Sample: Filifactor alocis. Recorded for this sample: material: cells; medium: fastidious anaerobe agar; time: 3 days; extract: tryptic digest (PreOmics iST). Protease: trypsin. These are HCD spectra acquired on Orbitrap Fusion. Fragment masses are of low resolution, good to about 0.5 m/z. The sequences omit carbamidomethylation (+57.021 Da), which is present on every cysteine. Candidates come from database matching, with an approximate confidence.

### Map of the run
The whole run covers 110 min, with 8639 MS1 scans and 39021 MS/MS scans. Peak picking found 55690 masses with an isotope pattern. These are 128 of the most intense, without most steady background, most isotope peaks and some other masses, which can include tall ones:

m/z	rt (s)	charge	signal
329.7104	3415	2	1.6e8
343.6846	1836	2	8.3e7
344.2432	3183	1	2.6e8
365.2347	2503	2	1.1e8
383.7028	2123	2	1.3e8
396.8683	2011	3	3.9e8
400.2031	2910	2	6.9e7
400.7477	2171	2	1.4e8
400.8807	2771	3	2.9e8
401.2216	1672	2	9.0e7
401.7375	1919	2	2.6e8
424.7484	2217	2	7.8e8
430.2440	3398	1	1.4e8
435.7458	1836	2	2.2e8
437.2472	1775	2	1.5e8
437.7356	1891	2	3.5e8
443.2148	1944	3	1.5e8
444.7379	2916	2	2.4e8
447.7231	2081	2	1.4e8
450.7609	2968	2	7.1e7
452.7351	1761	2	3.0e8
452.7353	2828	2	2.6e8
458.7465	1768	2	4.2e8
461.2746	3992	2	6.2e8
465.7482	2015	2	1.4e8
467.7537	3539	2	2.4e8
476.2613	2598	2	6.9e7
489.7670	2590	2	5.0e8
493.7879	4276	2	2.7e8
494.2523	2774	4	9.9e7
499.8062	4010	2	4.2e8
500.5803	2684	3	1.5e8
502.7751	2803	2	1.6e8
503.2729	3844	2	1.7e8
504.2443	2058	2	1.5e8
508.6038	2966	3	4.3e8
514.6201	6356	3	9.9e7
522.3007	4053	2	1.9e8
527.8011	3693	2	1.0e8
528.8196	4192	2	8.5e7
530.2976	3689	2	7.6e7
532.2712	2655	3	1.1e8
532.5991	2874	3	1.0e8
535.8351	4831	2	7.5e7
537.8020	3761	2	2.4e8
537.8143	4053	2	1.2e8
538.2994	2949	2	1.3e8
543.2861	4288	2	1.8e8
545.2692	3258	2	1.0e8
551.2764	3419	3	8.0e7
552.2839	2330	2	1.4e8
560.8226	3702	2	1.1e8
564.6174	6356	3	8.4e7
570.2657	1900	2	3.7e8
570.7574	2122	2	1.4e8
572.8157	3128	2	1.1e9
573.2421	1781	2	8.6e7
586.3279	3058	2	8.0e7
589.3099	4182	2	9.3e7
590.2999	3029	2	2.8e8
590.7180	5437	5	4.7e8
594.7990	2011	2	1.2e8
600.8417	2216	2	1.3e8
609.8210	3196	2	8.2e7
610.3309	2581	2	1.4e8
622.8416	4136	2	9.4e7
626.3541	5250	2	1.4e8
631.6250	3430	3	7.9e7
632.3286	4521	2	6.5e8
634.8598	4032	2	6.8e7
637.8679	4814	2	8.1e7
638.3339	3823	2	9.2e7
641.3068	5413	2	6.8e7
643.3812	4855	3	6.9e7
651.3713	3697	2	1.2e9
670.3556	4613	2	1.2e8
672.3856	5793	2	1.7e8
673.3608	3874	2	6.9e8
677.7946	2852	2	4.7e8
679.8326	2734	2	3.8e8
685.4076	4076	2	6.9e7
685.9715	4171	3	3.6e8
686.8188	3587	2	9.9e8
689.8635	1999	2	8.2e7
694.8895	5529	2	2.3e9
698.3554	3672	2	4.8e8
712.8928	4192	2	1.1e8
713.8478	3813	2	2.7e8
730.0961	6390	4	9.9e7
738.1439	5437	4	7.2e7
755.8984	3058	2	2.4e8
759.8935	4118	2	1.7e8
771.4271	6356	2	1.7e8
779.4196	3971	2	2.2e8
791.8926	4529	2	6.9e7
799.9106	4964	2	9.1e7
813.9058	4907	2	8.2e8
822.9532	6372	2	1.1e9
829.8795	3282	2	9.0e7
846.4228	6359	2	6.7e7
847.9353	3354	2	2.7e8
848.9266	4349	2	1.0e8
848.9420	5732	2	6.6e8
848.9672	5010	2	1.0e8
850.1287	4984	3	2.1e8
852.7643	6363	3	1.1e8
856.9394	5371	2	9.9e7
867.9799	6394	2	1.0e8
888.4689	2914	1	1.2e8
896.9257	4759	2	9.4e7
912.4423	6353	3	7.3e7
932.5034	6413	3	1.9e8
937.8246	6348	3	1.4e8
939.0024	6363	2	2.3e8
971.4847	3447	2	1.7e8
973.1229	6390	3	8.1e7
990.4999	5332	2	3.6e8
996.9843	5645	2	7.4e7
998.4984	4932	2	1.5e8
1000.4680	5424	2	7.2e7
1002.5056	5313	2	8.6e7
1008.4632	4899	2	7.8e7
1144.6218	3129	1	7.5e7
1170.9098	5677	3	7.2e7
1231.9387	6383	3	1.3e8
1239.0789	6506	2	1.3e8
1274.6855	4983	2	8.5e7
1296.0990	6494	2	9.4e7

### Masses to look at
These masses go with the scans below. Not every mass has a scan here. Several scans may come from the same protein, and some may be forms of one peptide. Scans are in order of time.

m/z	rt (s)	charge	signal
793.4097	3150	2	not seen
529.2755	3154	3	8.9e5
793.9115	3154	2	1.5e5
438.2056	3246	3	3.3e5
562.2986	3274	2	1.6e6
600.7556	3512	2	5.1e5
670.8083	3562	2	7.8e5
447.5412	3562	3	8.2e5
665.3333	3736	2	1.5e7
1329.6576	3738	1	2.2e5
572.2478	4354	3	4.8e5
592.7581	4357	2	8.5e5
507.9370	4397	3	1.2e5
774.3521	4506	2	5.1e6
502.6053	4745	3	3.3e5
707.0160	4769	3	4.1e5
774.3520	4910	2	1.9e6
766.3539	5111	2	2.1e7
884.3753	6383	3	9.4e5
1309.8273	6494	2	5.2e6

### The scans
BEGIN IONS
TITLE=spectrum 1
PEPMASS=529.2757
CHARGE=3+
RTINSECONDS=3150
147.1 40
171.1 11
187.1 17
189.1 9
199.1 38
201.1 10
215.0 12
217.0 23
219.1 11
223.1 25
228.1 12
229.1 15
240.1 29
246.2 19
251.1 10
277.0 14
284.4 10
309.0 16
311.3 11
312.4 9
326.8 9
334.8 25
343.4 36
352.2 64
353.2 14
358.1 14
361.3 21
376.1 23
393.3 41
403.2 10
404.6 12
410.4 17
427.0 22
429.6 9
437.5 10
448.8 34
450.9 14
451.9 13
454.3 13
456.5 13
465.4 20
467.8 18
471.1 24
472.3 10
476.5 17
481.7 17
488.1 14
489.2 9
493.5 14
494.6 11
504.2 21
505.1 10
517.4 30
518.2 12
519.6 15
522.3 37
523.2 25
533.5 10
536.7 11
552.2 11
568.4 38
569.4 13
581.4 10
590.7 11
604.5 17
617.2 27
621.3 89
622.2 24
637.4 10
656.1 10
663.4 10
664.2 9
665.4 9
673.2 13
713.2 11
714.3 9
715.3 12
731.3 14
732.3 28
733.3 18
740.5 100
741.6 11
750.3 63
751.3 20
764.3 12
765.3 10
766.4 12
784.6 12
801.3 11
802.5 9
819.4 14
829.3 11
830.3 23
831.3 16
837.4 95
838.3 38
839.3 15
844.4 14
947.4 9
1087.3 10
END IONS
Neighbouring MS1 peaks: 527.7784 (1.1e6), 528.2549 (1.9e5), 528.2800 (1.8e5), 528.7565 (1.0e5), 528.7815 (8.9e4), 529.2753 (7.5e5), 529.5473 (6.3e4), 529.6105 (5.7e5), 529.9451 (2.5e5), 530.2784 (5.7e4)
Possible sequences:
- QKIESYSEVEFVK (0.99)
Protein: Uncharacterized protein (HMPREF0389_00225, D6GRL9)
Ion assignments: 147.1 y1 | 228.1 y2-H2O | 229.1 a2 or y2-NH3 | 240.1 b2-NH3 | 246.2 y2 | 352.2 b3-H2O | 393.3 y3 | 504.2 y4-H2O | 522.3 y4 | 621.3 y5 | 622.2 y5 iso1 | 750.3 y6 | 751.3 y6 iso1 | 837.4 y7 | 838.3 y7 iso1

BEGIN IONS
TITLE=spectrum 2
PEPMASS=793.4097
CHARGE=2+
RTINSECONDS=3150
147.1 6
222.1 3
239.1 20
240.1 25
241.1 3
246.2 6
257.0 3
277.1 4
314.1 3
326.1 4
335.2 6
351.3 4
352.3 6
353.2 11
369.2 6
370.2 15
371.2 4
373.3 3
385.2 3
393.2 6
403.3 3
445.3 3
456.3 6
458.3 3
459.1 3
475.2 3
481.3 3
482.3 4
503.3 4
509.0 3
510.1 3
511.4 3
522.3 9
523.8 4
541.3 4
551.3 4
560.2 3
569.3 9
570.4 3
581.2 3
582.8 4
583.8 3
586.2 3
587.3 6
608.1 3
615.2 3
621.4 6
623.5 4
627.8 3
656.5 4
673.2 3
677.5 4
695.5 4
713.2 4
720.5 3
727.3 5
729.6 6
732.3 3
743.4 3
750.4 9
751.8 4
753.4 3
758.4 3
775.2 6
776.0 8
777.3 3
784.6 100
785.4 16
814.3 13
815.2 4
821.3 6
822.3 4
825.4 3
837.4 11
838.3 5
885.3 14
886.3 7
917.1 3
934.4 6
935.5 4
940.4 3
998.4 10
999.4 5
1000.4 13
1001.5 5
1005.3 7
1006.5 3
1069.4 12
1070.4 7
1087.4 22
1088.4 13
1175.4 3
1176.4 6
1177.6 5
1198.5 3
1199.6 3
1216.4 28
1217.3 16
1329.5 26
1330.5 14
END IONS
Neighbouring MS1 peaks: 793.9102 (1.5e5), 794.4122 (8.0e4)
The same neutral mass as scan 1, in a different charge state and at about the same time. Recurring here: scan 1's y1, y2, y3, y4, y5, y6 and y7.
Possible sequences:
- QKIESYSEVEFVK (0.99)
Protein: Uncharacterized protein (HMPREF0389_00225, D6GRL9)
Ion assignments: 147.1 y1 | 239.1 b2-H2O | 240.1 b2-NH3 | 246.2 y2 | 257.0 b2 | 352.3 b3-H2O | 353.2 b3-NH3 | 370.2 b3 | 371.2 b3 iso1 | 393.2 y3 | 481.3 b4-H2O | 482.3 b4-NH3 | 522.3 y4 | 569.3 b5-NH3 | 570.4 b5-NH3 iso1 | 586.2 b5 | 621.4 y5 | 750.4 y6 | 784.6 precursor-H2O^2 | 837.4 y7 | 838.3 y7 iso1 | 1000.4 y8 | 1001.5 y8 iso1 | 1069.4 y9-H2O | 1087.4 y9 | 1088.4 y9 iso1 | 1175.4 b10-H2O | 1176.4 b10-NH3 | 1198.5 y10-H2O | 1216.4 y10 | 1217.3 y10 iso1 | 1329.5 y11 | 1330.5 y11 iso1

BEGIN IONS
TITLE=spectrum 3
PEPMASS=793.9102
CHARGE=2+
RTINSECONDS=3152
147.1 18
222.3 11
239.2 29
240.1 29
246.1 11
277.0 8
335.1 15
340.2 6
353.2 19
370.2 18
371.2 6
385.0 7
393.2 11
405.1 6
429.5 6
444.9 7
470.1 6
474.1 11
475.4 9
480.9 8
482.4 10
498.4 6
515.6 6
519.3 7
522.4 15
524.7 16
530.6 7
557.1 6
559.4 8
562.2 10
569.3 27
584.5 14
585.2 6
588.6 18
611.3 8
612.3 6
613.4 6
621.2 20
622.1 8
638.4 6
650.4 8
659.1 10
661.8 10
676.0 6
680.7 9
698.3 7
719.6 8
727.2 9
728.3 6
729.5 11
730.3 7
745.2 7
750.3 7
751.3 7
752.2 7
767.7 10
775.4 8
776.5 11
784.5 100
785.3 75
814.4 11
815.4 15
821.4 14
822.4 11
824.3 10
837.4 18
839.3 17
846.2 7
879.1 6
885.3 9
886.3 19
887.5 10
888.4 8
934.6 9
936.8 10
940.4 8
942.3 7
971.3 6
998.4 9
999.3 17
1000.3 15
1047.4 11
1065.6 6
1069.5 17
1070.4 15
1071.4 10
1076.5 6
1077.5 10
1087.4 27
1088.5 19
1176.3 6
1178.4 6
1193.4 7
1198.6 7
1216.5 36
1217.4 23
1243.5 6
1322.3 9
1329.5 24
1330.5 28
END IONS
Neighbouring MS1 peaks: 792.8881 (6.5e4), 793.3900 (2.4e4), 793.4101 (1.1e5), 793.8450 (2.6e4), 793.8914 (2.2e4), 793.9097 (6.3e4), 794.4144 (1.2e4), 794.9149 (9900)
Possible sequences:
- QKIESYSEVEFVK via the M+1 peak (0.99)
Protein: Uncharacterized protein (HMPREF0389_00225, D6GRL9)
Ion assignments: 147.1 y1 | 239.2 b2-H2O | 240.1 b2-NH3 | 246.1 y2 | 353.2 b3-NH3 | 370.2 b3 | 371.2 b3 iso1 | 393.2 y3 | 569.3 b5-NH3 | 621.2 y5 | 622.1 y5 iso1 | 729.5 y12^2 | 750.3 y6 | 784.5 precursor-H2O^2 | 837.4 y7 | 1047.4 b9-NH3 | 1087.4 y9 | 1088.5 y9 iso1 | 1193.4 b10 | 1198.6 y10-H2O | 1216.5 y10 | 1217.4 y10 iso1 | 1329.5 y11

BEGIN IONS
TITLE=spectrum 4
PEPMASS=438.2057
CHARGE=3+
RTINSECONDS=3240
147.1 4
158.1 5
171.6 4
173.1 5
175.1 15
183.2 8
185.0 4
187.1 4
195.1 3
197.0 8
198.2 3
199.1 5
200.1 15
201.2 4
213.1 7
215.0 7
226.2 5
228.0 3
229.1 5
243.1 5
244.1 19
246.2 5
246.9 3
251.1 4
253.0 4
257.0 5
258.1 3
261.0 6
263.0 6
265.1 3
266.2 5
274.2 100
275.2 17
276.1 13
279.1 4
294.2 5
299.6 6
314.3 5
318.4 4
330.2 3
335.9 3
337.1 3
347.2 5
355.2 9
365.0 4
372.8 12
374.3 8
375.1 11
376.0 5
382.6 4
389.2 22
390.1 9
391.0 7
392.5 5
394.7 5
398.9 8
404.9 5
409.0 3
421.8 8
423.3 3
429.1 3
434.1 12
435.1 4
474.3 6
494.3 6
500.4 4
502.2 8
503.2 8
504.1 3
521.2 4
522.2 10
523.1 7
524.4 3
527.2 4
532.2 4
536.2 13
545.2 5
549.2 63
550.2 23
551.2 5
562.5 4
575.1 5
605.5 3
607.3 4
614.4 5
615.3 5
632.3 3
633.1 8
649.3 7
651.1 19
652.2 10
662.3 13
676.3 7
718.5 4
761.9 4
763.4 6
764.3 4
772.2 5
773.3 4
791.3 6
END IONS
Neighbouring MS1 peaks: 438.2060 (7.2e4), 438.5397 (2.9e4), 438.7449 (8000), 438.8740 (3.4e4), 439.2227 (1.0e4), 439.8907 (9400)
Possible sequences:
- KDFMEICDVR (0.99)
Protein: Uncharacterized protein (HMPREF0389_00225, D6GRL9)
Ion assignments: 175.1 y1 | 244.1 b2 | 274.2 y2 | 389.2 y3 | 522.2 b4 | 549.2 y4 | 550.2 y4 iso1 | 651.1 b5 | 652.2 b5 iso1 | 662.3 y5 | 791.3 y6

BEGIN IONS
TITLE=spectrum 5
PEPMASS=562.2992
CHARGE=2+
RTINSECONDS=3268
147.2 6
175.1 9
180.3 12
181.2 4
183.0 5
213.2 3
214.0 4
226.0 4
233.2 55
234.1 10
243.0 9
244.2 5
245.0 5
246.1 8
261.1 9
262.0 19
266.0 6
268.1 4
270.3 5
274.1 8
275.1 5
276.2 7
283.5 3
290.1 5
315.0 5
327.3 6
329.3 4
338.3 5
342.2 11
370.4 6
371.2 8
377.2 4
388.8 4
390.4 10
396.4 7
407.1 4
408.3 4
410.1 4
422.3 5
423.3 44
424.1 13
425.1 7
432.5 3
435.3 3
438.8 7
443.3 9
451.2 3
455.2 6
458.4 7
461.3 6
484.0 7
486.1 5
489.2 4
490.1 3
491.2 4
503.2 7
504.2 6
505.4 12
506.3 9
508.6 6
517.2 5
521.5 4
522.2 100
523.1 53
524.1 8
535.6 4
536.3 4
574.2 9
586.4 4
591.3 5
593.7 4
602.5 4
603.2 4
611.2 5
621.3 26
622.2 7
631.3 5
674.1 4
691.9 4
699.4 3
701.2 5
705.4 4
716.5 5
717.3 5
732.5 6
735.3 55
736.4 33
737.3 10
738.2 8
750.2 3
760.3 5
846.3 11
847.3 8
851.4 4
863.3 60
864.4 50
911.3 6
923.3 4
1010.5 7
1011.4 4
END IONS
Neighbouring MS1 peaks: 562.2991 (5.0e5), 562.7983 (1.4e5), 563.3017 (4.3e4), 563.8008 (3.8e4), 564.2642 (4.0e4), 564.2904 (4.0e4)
Possible sequences:
- LFQNVPSYR (0.99)
Protein: Uncharacterized protein (HMPREF0389_00225, D6GRL9)
Ion assignments: 175.1 y1 | 233.2 a2 | 243.0 b2-H2O | 261.1 b2 | 338.3 y2 | 371.2 b3-H2O | 407.1 y3-H2O | 423.3 y7-H2O^2 | 486.1 b4-NH3 | 503.2 b4 | 522.2 y4 | 574.2 a5 | 621.3 y5 | 622.2 y5 iso1 | 699.4 b6 | 717.3 y6-H2O | 735.3 y6 | 736.4 y6 iso1 | 846.3 y7-NH3 | 863.3 y7 | 1010.5 y8 | 1011.4 y8 iso1

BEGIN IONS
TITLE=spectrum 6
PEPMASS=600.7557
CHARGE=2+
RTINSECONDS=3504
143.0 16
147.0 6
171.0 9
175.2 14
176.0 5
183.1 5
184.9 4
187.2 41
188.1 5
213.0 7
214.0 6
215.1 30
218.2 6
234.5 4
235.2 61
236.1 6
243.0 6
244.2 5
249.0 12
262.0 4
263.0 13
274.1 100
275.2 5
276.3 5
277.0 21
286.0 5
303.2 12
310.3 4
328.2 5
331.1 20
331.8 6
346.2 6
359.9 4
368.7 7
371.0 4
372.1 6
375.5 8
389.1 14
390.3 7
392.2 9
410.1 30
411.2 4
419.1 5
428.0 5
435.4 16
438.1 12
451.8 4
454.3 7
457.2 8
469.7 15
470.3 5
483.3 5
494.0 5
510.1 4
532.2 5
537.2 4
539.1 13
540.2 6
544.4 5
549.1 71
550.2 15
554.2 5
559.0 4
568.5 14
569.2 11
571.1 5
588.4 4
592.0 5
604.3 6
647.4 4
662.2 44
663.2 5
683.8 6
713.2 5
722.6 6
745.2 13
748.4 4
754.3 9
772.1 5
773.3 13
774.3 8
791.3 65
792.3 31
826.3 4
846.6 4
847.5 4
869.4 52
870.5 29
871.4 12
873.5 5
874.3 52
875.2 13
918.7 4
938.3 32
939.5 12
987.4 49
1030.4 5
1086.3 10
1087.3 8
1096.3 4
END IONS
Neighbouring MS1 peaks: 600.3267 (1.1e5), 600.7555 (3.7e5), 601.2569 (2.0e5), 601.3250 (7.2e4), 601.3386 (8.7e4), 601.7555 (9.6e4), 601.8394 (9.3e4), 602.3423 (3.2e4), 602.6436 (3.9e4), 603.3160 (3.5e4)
Against scan 4, the neutral mass is about 112.10 Da lighter. The peaks in common include scan 4's y1, y2, y3, y4, y5 and y6. Moved by the same mass: scan 4's b4 to 410.1 (b3 here), b5 to 539.1 (b4 here).
Possible sequences:
- DFM(ox)EICDVR (0.99)
Protein: Uncharacterized protein (HMPREF0389_00225, D6GRL9)
Ion assignments: 175.2 y1 | 235.2 a2 | 263.0 b2 | 274.1 y2 | 372.1 y3-NH3 | 389.1 y3 | 392.2 b3-H2O | 410.1 b3 | 411.2 b3 iso1 | 469.7 y7^2 | 532.2 y4-NH3 | 539.1 b4 | 549.1 y4 | 550.2 y4 iso1 | 662.2 y5 | 663.2 y5 iso1 | 773.3 y6-H2O | 791.3 y6 | 792.3 y6 iso1 | 938.3 y7 | 939.5 y7 iso1

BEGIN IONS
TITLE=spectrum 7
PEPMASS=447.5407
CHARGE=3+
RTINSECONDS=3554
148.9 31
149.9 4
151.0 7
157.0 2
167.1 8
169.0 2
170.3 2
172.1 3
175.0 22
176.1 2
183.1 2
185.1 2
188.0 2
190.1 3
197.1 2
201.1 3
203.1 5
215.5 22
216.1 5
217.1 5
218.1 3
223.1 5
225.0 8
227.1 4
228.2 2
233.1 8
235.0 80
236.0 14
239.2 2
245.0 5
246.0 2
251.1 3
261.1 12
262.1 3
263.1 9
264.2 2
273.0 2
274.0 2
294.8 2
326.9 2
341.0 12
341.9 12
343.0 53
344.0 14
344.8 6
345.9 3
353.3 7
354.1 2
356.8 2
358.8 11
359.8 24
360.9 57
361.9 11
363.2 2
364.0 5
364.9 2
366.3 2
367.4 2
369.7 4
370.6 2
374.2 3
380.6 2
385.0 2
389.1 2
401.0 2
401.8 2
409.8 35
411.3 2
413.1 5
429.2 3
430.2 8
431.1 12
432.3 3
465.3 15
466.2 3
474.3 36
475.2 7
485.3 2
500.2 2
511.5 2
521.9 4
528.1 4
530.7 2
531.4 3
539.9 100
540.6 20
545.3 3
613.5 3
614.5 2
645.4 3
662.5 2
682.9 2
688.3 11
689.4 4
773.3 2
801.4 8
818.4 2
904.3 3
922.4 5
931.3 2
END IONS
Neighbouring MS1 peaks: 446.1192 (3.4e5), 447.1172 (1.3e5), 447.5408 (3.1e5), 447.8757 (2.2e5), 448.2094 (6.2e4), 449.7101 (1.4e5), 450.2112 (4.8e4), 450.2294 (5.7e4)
Compared with scan 6, the neutral mass is about 140.10 Da heavier. Recurring here: scan 6's b2 and y1. Moved by the same mass, divided by the ion's charge: scan 6's y7^2 to 539.9 (y8^2 here).
Possible sequences:
- DFMEICDVRR (0.99)
Protein: Uncharacterized protein (HMPREF0389_00225, D6GRL9)
Ion assignments: 175.0 y1 | 215.5 y3^2 | 235.0 a2 | 263.1 b2 | 353.3 y5^2 | 409.8 y6^2 | 430.2 y3 | 465.3 y7-H2O^2 | 474.3 y7^2 | 539.9 y8^2 | 545.3 y4 | 688.3 y5-NH3 | 689.4 y5-NH3 iso1

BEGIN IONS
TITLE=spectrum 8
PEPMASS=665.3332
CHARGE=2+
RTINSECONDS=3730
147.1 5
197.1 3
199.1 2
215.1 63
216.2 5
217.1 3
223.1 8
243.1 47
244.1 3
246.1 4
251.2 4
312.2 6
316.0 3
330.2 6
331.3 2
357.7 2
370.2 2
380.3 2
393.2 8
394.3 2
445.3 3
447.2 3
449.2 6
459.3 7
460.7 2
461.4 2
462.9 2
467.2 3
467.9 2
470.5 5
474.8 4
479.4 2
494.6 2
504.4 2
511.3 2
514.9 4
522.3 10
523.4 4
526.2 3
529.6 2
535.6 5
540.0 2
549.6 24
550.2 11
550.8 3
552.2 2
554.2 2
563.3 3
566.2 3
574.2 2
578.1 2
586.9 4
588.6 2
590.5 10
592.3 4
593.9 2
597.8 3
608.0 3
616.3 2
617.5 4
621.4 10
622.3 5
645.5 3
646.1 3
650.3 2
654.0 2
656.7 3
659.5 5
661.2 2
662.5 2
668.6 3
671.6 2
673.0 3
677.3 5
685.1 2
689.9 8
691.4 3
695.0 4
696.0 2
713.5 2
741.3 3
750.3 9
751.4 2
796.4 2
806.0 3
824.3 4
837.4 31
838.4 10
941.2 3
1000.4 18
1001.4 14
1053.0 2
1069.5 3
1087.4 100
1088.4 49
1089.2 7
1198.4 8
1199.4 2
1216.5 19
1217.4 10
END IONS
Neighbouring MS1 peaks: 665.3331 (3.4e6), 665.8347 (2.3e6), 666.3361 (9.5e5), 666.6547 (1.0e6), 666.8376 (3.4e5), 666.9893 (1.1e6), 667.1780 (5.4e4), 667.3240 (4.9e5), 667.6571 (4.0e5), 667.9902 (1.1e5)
Relative to scan 2, this peptide measures about 256.15 Da lighter. Recurring here: that scan's y3, y4, y5, y6, y7, y8, y9 and y10. Shifted by that mass: that scan's b5 to 330.2 (b3 here).
Possible sequences:
- IESYSEVEFVK (0.99)
Protein: Uncharacterized protein (HMPREF0389_00225, D6GRL9)
Ion assignments: 147.1 y1 | 215.1 a2 | 243.1 b2 | 246.1 y2 | 312.2 b3-H2O | 330.2 b3 | 393.2 y3 | 394.3 y3 iso1 | 522.3 y4 | 523.4 y4 iso1 | 552.2 a5 | 621.4 y5 | 622.3 y5 iso1 | 750.3 y6 | 751.4 y6 iso1 | 837.4 y7 | 838.4 y7 iso1 | 1000.4 y8 | 1001.4 y8 iso1 | 1069.5 y9-H2O | 1087.4 y9 | 1088.4 y9 iso1 | 1198.4 y10-H2O | 1216.5 y10 | 1217.4 y10 iso1

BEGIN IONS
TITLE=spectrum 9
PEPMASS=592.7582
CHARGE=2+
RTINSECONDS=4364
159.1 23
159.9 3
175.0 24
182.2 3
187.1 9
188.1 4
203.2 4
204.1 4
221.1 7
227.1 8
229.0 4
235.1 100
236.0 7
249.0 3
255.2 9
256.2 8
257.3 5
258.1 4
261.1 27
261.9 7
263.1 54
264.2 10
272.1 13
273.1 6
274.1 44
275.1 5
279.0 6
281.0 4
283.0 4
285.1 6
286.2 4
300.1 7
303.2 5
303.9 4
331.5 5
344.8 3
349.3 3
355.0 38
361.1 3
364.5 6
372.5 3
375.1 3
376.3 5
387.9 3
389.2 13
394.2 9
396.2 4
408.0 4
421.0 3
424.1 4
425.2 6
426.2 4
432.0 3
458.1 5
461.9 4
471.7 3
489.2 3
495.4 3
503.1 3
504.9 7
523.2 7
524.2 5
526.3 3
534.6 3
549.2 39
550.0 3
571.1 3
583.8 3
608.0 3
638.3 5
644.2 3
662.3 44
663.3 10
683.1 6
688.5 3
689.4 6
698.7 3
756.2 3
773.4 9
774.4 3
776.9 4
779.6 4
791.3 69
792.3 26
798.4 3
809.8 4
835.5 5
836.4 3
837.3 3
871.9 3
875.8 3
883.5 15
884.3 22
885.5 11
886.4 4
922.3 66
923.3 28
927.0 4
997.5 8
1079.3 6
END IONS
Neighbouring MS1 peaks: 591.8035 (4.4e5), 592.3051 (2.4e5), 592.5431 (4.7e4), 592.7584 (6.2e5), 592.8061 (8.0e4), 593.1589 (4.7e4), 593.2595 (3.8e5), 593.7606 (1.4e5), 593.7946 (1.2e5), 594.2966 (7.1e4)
Relative to scan 6, the neutral mass is about 16.00 Da lighter. Shared peaks include that scan's b2, y1, y2, y3, y4, y5 and y6. Shifted by that mass: that scan's b3 to 394.2, b4 to 523.2, y7 to 922.3.
Possible sequences:
- DFMEICDVR (0.99)
Protein: Uncharacterized protein (HMPREF0389_00225, D6GRL9)
Ion assignments: 175.0 y1 | 235.1 a2 | 263.1 b2 | 274.1 y2 | 389.2 y3 | 394.2 b3 | 523.2 b4 | 549.2 y4 | 644.2 y5-H2O | 662.3 y5 | 663.3 y5 iso1 | 791.3 y6 | 792.3 y6 iso1 | 922.3 y7 | 923.3 y7 iso1

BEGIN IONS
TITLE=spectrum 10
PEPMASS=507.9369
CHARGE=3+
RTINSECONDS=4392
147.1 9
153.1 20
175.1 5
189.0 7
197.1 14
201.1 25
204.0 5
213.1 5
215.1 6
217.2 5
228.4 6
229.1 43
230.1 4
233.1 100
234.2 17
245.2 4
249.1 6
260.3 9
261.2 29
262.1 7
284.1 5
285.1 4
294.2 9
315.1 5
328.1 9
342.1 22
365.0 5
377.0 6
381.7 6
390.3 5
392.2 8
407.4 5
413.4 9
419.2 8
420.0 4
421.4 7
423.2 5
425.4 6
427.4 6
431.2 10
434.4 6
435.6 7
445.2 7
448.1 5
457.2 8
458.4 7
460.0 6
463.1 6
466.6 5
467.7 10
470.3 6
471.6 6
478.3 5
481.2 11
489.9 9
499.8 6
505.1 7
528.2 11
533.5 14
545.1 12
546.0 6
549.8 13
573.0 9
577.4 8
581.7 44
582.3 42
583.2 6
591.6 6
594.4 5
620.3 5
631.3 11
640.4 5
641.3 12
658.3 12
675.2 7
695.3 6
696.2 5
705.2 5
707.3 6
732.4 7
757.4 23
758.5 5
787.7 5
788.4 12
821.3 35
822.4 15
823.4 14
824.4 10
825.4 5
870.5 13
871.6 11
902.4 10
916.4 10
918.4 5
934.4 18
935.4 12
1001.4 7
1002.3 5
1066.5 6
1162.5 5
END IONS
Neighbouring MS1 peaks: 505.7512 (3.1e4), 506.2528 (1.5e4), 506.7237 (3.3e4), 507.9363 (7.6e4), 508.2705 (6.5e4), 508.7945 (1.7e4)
Possible sequences:
- FIVPMIYINHM(ox)K (0.99)
Protein: Uncharacterized protein (HMPREF0389_00225, D6GRL9)
Ion assignments: 147.1 y1 | 229.1 b4^2 | 233.1 a2 | 261.2 b2 | 294.2 y2 | 342.1 b3-H2O or b6-H2O^2 | 431.2 y3 | 457.2 b4 | 467.7 y7^2 | 528.2 y4-NH3 | 533.5 y8^2 | 545.1 y4 | 546.0 y4 iso1 | 581.7 y9^2 | 631.3 y10^2 | 641.3 y5-NH3 | 658.3 y5 | 821.3 y6 | 822.4 y6 iso1 | 934.4 y7 | 935.4 y7 iso1 | 1162.5 y9

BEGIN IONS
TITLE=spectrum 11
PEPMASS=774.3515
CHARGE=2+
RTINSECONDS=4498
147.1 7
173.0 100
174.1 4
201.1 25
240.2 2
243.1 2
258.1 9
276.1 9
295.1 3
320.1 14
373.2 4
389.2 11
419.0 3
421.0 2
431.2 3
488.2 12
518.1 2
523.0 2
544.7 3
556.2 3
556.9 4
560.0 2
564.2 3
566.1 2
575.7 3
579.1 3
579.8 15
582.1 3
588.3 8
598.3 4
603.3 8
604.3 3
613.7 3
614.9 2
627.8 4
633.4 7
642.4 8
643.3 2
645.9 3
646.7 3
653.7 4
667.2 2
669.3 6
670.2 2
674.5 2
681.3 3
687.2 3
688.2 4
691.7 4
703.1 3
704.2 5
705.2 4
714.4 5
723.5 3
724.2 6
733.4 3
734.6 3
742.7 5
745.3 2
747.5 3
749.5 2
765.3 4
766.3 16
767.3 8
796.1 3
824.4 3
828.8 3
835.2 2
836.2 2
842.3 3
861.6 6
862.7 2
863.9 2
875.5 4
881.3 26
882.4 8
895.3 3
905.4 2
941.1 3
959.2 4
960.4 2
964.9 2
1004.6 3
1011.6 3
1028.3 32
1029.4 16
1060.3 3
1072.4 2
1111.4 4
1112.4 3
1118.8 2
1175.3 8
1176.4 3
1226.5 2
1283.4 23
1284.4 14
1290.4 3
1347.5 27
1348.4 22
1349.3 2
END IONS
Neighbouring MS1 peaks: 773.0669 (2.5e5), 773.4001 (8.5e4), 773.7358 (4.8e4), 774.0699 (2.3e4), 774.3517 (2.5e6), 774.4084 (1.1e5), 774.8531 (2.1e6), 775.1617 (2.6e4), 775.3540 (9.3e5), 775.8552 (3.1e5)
Possible sequences:
- TVGDM(ox)FDYDVLEK (0.99)
Protein: Uncharacterized protein (HMPREF0389_00225, D6GRL9)
Ion assignments: 147.1 y1 | 173.0 a2 | 201.1 b2 | 258.1 b3 | 276.1 y2 | 373.2 b4 | 389.2 y3 | 488.2 y4 | 588.3 y9^2 | 603.3 y5 | 604.3 y5 iso1 | 667.2 b6 | 766.3 y6 | 767.3 y6 iso1 | 881.3 y7 | 882.4 y7 iso1 | 1028.3 y8 | 1029.4 y8 iso1 | 1060.3 b9 | 1290.4 y10 | 1347.5 y11 | 1348.4 y11 iso1

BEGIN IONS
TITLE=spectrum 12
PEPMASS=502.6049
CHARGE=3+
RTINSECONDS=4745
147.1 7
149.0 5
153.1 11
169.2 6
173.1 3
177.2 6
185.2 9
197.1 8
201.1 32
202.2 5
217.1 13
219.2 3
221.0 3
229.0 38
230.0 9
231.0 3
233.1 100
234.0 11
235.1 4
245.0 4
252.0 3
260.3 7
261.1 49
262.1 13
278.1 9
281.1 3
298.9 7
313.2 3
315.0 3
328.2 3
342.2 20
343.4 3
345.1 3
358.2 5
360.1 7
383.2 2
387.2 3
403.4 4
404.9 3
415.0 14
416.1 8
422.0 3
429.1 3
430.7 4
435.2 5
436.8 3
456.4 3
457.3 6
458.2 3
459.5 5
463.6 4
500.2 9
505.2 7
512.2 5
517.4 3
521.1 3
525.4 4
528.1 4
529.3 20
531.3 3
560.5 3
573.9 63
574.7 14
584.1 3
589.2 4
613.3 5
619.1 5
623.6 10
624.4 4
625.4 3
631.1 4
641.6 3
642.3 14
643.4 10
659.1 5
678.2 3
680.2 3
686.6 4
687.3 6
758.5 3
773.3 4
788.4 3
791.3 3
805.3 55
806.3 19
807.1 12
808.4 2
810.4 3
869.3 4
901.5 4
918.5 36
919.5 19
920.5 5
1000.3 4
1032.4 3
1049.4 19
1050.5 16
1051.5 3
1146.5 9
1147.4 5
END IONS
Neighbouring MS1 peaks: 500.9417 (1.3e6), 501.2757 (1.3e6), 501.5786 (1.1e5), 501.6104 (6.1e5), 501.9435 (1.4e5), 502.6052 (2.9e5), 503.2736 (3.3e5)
Compared with scan 10, the neutral mass is about 16.00 Da lighter. Recurring here: scan 10's b2, b4, b4^2 and y1. Moved by the same mass: scan 10's y2 to 278.1, y3 to 415.0, y4 to 529.3, y5 to 642.3, y6 to 805.3.
Possible sequences:
- FIVPMIYINHMK (0.99)
Protein: Uncharacterized protein (HMPREF0389_00225, D6GRL9)
Ion assignments: 147.1 y1 | 229.0 b4^2 | 233.1 a2 | 261.1 b2 | 278.1 y2 | 342.2 b6-H2O^2 or b3-H2O | 360.1 b3 | 415.0 y3 | 457.3 b4 | 458.2 b4 iso1 | 512.2 y4-NH3 | 529.3 y4 | 573.9 y9^2 | 623.6 y10^2 | 642.3 y5 | 805.3 y6 | 806.3 y6 iso1 | 918.5 y7 | 919.5 y7 iso1 | 1049.4 y8 | 1146.5 y9 | 1147.4 y9 iso1

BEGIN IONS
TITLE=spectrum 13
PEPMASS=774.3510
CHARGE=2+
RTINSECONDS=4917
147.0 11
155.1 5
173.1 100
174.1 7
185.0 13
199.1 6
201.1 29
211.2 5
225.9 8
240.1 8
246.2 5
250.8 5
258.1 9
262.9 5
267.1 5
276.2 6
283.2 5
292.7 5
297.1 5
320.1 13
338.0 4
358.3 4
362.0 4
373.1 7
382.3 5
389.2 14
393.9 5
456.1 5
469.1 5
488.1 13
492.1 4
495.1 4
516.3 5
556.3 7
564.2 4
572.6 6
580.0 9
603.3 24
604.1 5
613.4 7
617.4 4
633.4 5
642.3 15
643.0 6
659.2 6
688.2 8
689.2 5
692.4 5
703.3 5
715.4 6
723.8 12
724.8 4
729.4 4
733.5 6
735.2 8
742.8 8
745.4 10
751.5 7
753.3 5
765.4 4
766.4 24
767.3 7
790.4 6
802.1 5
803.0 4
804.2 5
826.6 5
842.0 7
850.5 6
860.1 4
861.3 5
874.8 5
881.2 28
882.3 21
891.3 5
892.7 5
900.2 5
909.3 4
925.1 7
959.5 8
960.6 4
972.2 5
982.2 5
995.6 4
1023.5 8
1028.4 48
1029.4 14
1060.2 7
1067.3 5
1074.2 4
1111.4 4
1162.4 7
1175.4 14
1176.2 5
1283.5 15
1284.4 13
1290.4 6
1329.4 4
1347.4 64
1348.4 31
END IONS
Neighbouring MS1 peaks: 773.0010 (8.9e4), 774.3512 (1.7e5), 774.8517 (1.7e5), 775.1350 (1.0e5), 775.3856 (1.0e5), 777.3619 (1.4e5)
The same precursor as scan 11, but 7 min later. Recurring here: scan 11's y3, y4, y5, y6, y7, y8, y10 and y11.
Possible sequences:
- TVGDM(ox)FDYDVLEK (0.99)
Protein: Uncharacterized protein (HMPREF0389_00225, D6GRL9)
Ion assignments: 147.0 y1 | 173.1 a2 | 201.1 b2 | 240.1 b3-H2O | 258.1 b3 | 276.2 y2 | 373.1 b4 | 389.2 y3 | 488.1 y4 | 492.1 a5 | 603.3 y5 | 723.8 y12^2 | 766.4 y6 | 767.3 y6 iso1 | 881.2 y7 | 1028.4 y8 | 1029.4 y8 iso1 | 1060.2 b9 | 1175.4 y9 | 1290.4 y10 | 1329.4 y11-H2O | 1347.4 y11 | 1348.4 y11 iso1

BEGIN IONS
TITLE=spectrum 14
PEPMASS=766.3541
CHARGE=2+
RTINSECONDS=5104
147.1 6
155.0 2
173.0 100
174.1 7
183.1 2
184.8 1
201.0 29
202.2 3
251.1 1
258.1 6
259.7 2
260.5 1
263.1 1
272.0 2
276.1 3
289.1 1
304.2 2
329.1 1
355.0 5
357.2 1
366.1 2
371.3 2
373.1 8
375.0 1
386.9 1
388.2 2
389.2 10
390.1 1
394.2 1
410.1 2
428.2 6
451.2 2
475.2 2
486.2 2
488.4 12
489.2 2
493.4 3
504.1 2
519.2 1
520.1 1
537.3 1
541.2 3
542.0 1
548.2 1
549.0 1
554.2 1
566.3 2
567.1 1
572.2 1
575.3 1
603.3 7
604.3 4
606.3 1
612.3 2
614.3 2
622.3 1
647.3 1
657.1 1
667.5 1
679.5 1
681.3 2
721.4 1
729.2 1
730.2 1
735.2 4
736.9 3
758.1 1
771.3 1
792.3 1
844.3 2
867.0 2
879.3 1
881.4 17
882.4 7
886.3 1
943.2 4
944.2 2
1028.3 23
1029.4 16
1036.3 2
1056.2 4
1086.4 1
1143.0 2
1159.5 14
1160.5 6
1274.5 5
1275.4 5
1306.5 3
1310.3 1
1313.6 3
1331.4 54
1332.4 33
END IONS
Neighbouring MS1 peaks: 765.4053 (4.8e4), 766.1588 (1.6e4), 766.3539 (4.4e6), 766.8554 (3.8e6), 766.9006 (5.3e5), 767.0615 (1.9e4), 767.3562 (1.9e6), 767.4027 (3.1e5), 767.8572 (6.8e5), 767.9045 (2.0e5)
Compared with scan 13, the neutral mass is about 15.99 Da lighter. Shared peaks include that scan's b4, y1, y2, y3, y4, y5, y7 and y8. Shifted by that mass: that scan's y9 to 1159.5, y10 to 1274.5, y11 to 1331.4.
Possible sequences:
- TVGDMFDYDVLEK (0.99)
Protein: Uncharacterized protein (HMPREF0389_00225, D6GRL9)
Ion assignments: 147.1 y1 | 173.0 a2 | 201.0 b2 | 276.1 y2 | 355.0 b4-H2O | 373.1 b4 | 389.2 y3 | 390.1 y3 iso1 | 488.4 y4 | 489.2 y4 iso1 | 603.3 y5 | 881.4 y7 | 882.4 y7 iso1 | 1028.3 y8 | 1029.4 y8 iso1 | 1159.5 y9 | 1160.5 y9 iso1 | 1274.5 y10 | 1275.4 y10 iso1 | 1313.6 y11-H2O | 1331.4 y11 | 1332.4 y11 iso1

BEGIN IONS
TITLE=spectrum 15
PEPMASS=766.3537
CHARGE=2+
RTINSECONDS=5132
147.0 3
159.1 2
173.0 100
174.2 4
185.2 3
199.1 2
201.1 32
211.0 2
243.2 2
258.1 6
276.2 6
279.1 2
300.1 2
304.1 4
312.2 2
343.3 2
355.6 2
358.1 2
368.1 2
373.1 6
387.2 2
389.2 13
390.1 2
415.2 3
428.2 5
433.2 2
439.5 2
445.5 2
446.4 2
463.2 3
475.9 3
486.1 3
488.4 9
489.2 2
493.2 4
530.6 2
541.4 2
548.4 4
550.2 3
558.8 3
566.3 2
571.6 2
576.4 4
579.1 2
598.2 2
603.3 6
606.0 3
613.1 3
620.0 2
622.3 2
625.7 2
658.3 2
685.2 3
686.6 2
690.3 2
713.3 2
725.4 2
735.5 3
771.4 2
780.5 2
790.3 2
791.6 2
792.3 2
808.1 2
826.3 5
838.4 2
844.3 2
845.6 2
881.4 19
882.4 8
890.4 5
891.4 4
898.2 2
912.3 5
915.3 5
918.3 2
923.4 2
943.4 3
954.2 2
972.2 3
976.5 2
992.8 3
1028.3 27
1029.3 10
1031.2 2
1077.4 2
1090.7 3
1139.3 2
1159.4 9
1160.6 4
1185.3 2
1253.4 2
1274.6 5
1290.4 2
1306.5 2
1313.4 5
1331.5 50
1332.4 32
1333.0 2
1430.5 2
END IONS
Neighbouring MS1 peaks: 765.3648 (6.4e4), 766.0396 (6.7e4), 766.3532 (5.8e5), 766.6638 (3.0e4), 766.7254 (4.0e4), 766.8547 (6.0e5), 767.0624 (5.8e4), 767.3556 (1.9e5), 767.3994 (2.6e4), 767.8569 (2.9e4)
Same precursor as scan 14 and at about the same time. Shared peaks include that scan's y3, y4, y5, y7, y8, y9, y10 and y11.
Possible sequences:
- TVGDMFDYDVLEK (0.99)
Protein: Uncharacterized protein (HMPREF0389_00225, D6GRL9)
Ion assignments: 147.0 y1 | 173.0 a2 | 201.1 b2 | 276.2 y2 | 373.1 b4 | 389.2 y3 | 390.1 y3 iso1 | 486.1 b5-H2O | 488.4 y4 | 489.2 y4 iso1 | 603.3 y5 | 881.4 y7 | 882.4 y7 iso1 | 1028.3 y8 | 1029.3 y8 iso1 | 1159.4 y9 | 1274.6 y10 | 1313.4 y11-H2O | 1331.5 y11 | 1332.4 y11 iso1

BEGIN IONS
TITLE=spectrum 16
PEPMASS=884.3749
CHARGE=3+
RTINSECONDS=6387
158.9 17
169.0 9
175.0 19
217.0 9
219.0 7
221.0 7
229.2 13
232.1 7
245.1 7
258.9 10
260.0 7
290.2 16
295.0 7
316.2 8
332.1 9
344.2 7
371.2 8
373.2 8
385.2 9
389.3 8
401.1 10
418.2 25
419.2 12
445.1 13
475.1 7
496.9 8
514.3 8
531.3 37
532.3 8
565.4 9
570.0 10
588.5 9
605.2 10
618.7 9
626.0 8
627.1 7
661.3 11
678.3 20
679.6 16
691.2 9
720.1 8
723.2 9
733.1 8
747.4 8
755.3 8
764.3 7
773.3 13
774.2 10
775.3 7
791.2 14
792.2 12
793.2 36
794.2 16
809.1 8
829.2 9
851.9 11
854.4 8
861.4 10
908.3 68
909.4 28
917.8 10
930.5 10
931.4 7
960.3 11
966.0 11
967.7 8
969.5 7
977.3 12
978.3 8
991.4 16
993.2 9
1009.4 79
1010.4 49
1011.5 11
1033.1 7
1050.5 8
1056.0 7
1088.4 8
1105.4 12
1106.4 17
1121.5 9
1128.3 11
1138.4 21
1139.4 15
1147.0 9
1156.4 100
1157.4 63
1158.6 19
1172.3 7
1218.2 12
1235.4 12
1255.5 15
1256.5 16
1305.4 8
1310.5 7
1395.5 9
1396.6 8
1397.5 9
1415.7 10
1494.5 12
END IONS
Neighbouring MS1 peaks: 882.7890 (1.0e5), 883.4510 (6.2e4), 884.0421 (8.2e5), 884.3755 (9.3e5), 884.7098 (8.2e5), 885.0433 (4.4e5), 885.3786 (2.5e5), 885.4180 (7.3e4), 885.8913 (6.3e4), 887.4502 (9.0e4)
Possible sequences:
- LDDENGFWEECVFTDDFLQDR via the M+1 peak (0.99)
Protein: Uncharacterized protein (HMPREF0389_00225, D6GRL9)
Ion assignments: 158.9 immonium W | 175.0 y1 | 229.2 b2 | 290.2 y2 | 316.2 a3 | 344.2 b3 | 401.1 y3-NH3 | 418.2 y3 | 531.3 y4 | 532.3 y4 iso1 | 661.3 y5-NH3 | 678.3 y5 | 773.3 b7-H2O or y12^2 | 791.2 b7 | 793.2 y6 | 794.2 y6 iso1 | 908.3 y7 | 909.4 y7 iso1 | 930.5 y14^2 | 960.3 b8-NH3 | 977.3 b8 | 978.3 b8 iso1 | 991.4 y8-H2O | 1009.4 y8 | 1010.4 y8 iso1 | 1088.4 b9-H2O | 1106.4 b9 | 1156.4 y9 | 1157.4 y9 iso1 | 1235.4 b10 | 1255.5 y10 | 1395.5 b11 | 1396.6 b11 iso1 | 1415.7 y11 | 1494.5 b12

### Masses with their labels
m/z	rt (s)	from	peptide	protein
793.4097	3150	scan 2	QKIESYSEVEFVK	Uncharacterized protein (D6GRL9)
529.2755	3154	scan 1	QKIESYSEVEFVK	Uncharacterized protein (D6GRL9)
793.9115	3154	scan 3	QKIESYSEVEFVK via the M+1 peak	Uncharacterized protein (D6GRL9)
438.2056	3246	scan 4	KDFMEICDVR	Uncharacterized protein (D6GRL9)
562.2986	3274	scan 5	LFQNVPSYR	Uncharacterized protein (D6GRL9)
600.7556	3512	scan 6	DFM(ox)EICDVR	Uncharacterized protein (D6GRL9)
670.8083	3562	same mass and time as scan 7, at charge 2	DFMEICDVRR	Uncharacterized protein (D6GRL9)
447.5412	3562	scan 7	DFMEICDVRR	Uncharacterized protein (D6GRL9)
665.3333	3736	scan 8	IESYSEVEFVK	Uncharacterized protein (D6GRL9)
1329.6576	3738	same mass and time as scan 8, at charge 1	IESYSEVEFVK	Uncharacterized protein (D6GRL9)
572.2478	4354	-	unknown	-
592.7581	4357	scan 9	DFMEICDVR	Uncharacterized protein (D6GRL9)
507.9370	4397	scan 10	FIVPMIYINHM(ox)K	Uncharacterized protein (D6GRL9)
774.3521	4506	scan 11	TVGDM(ox)FDYDVLEK	Uncharacterized protein (D6GRL9)
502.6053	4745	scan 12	FIVPMIYINHMK	Uncharacterized protein (D6GRL9)
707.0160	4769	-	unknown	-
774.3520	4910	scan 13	TVGDM(ox)FDYDVLEK	Uncharacterized protein (D6GRL9)
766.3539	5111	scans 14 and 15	TVGDMFDYDVLEK	Uncharacterized protein (D6GRL9)
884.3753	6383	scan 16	LDDENGFWEECVFTDDFLQDR via the M+1 peak	Uncharacterized protein (D6GRL9)
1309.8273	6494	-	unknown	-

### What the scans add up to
- Scans 1, 2, 3, 4, 5, 6, 7, 8, 9, 10, 11, 12, 13, 14, 15 and 16: 9 peptides of Uncharacterized protein (HMPREF0389_00225, D6GRL9). These scans cover residues 233-245, 256-278, 290-298, 341-353 and 368-388 of its 405 residues.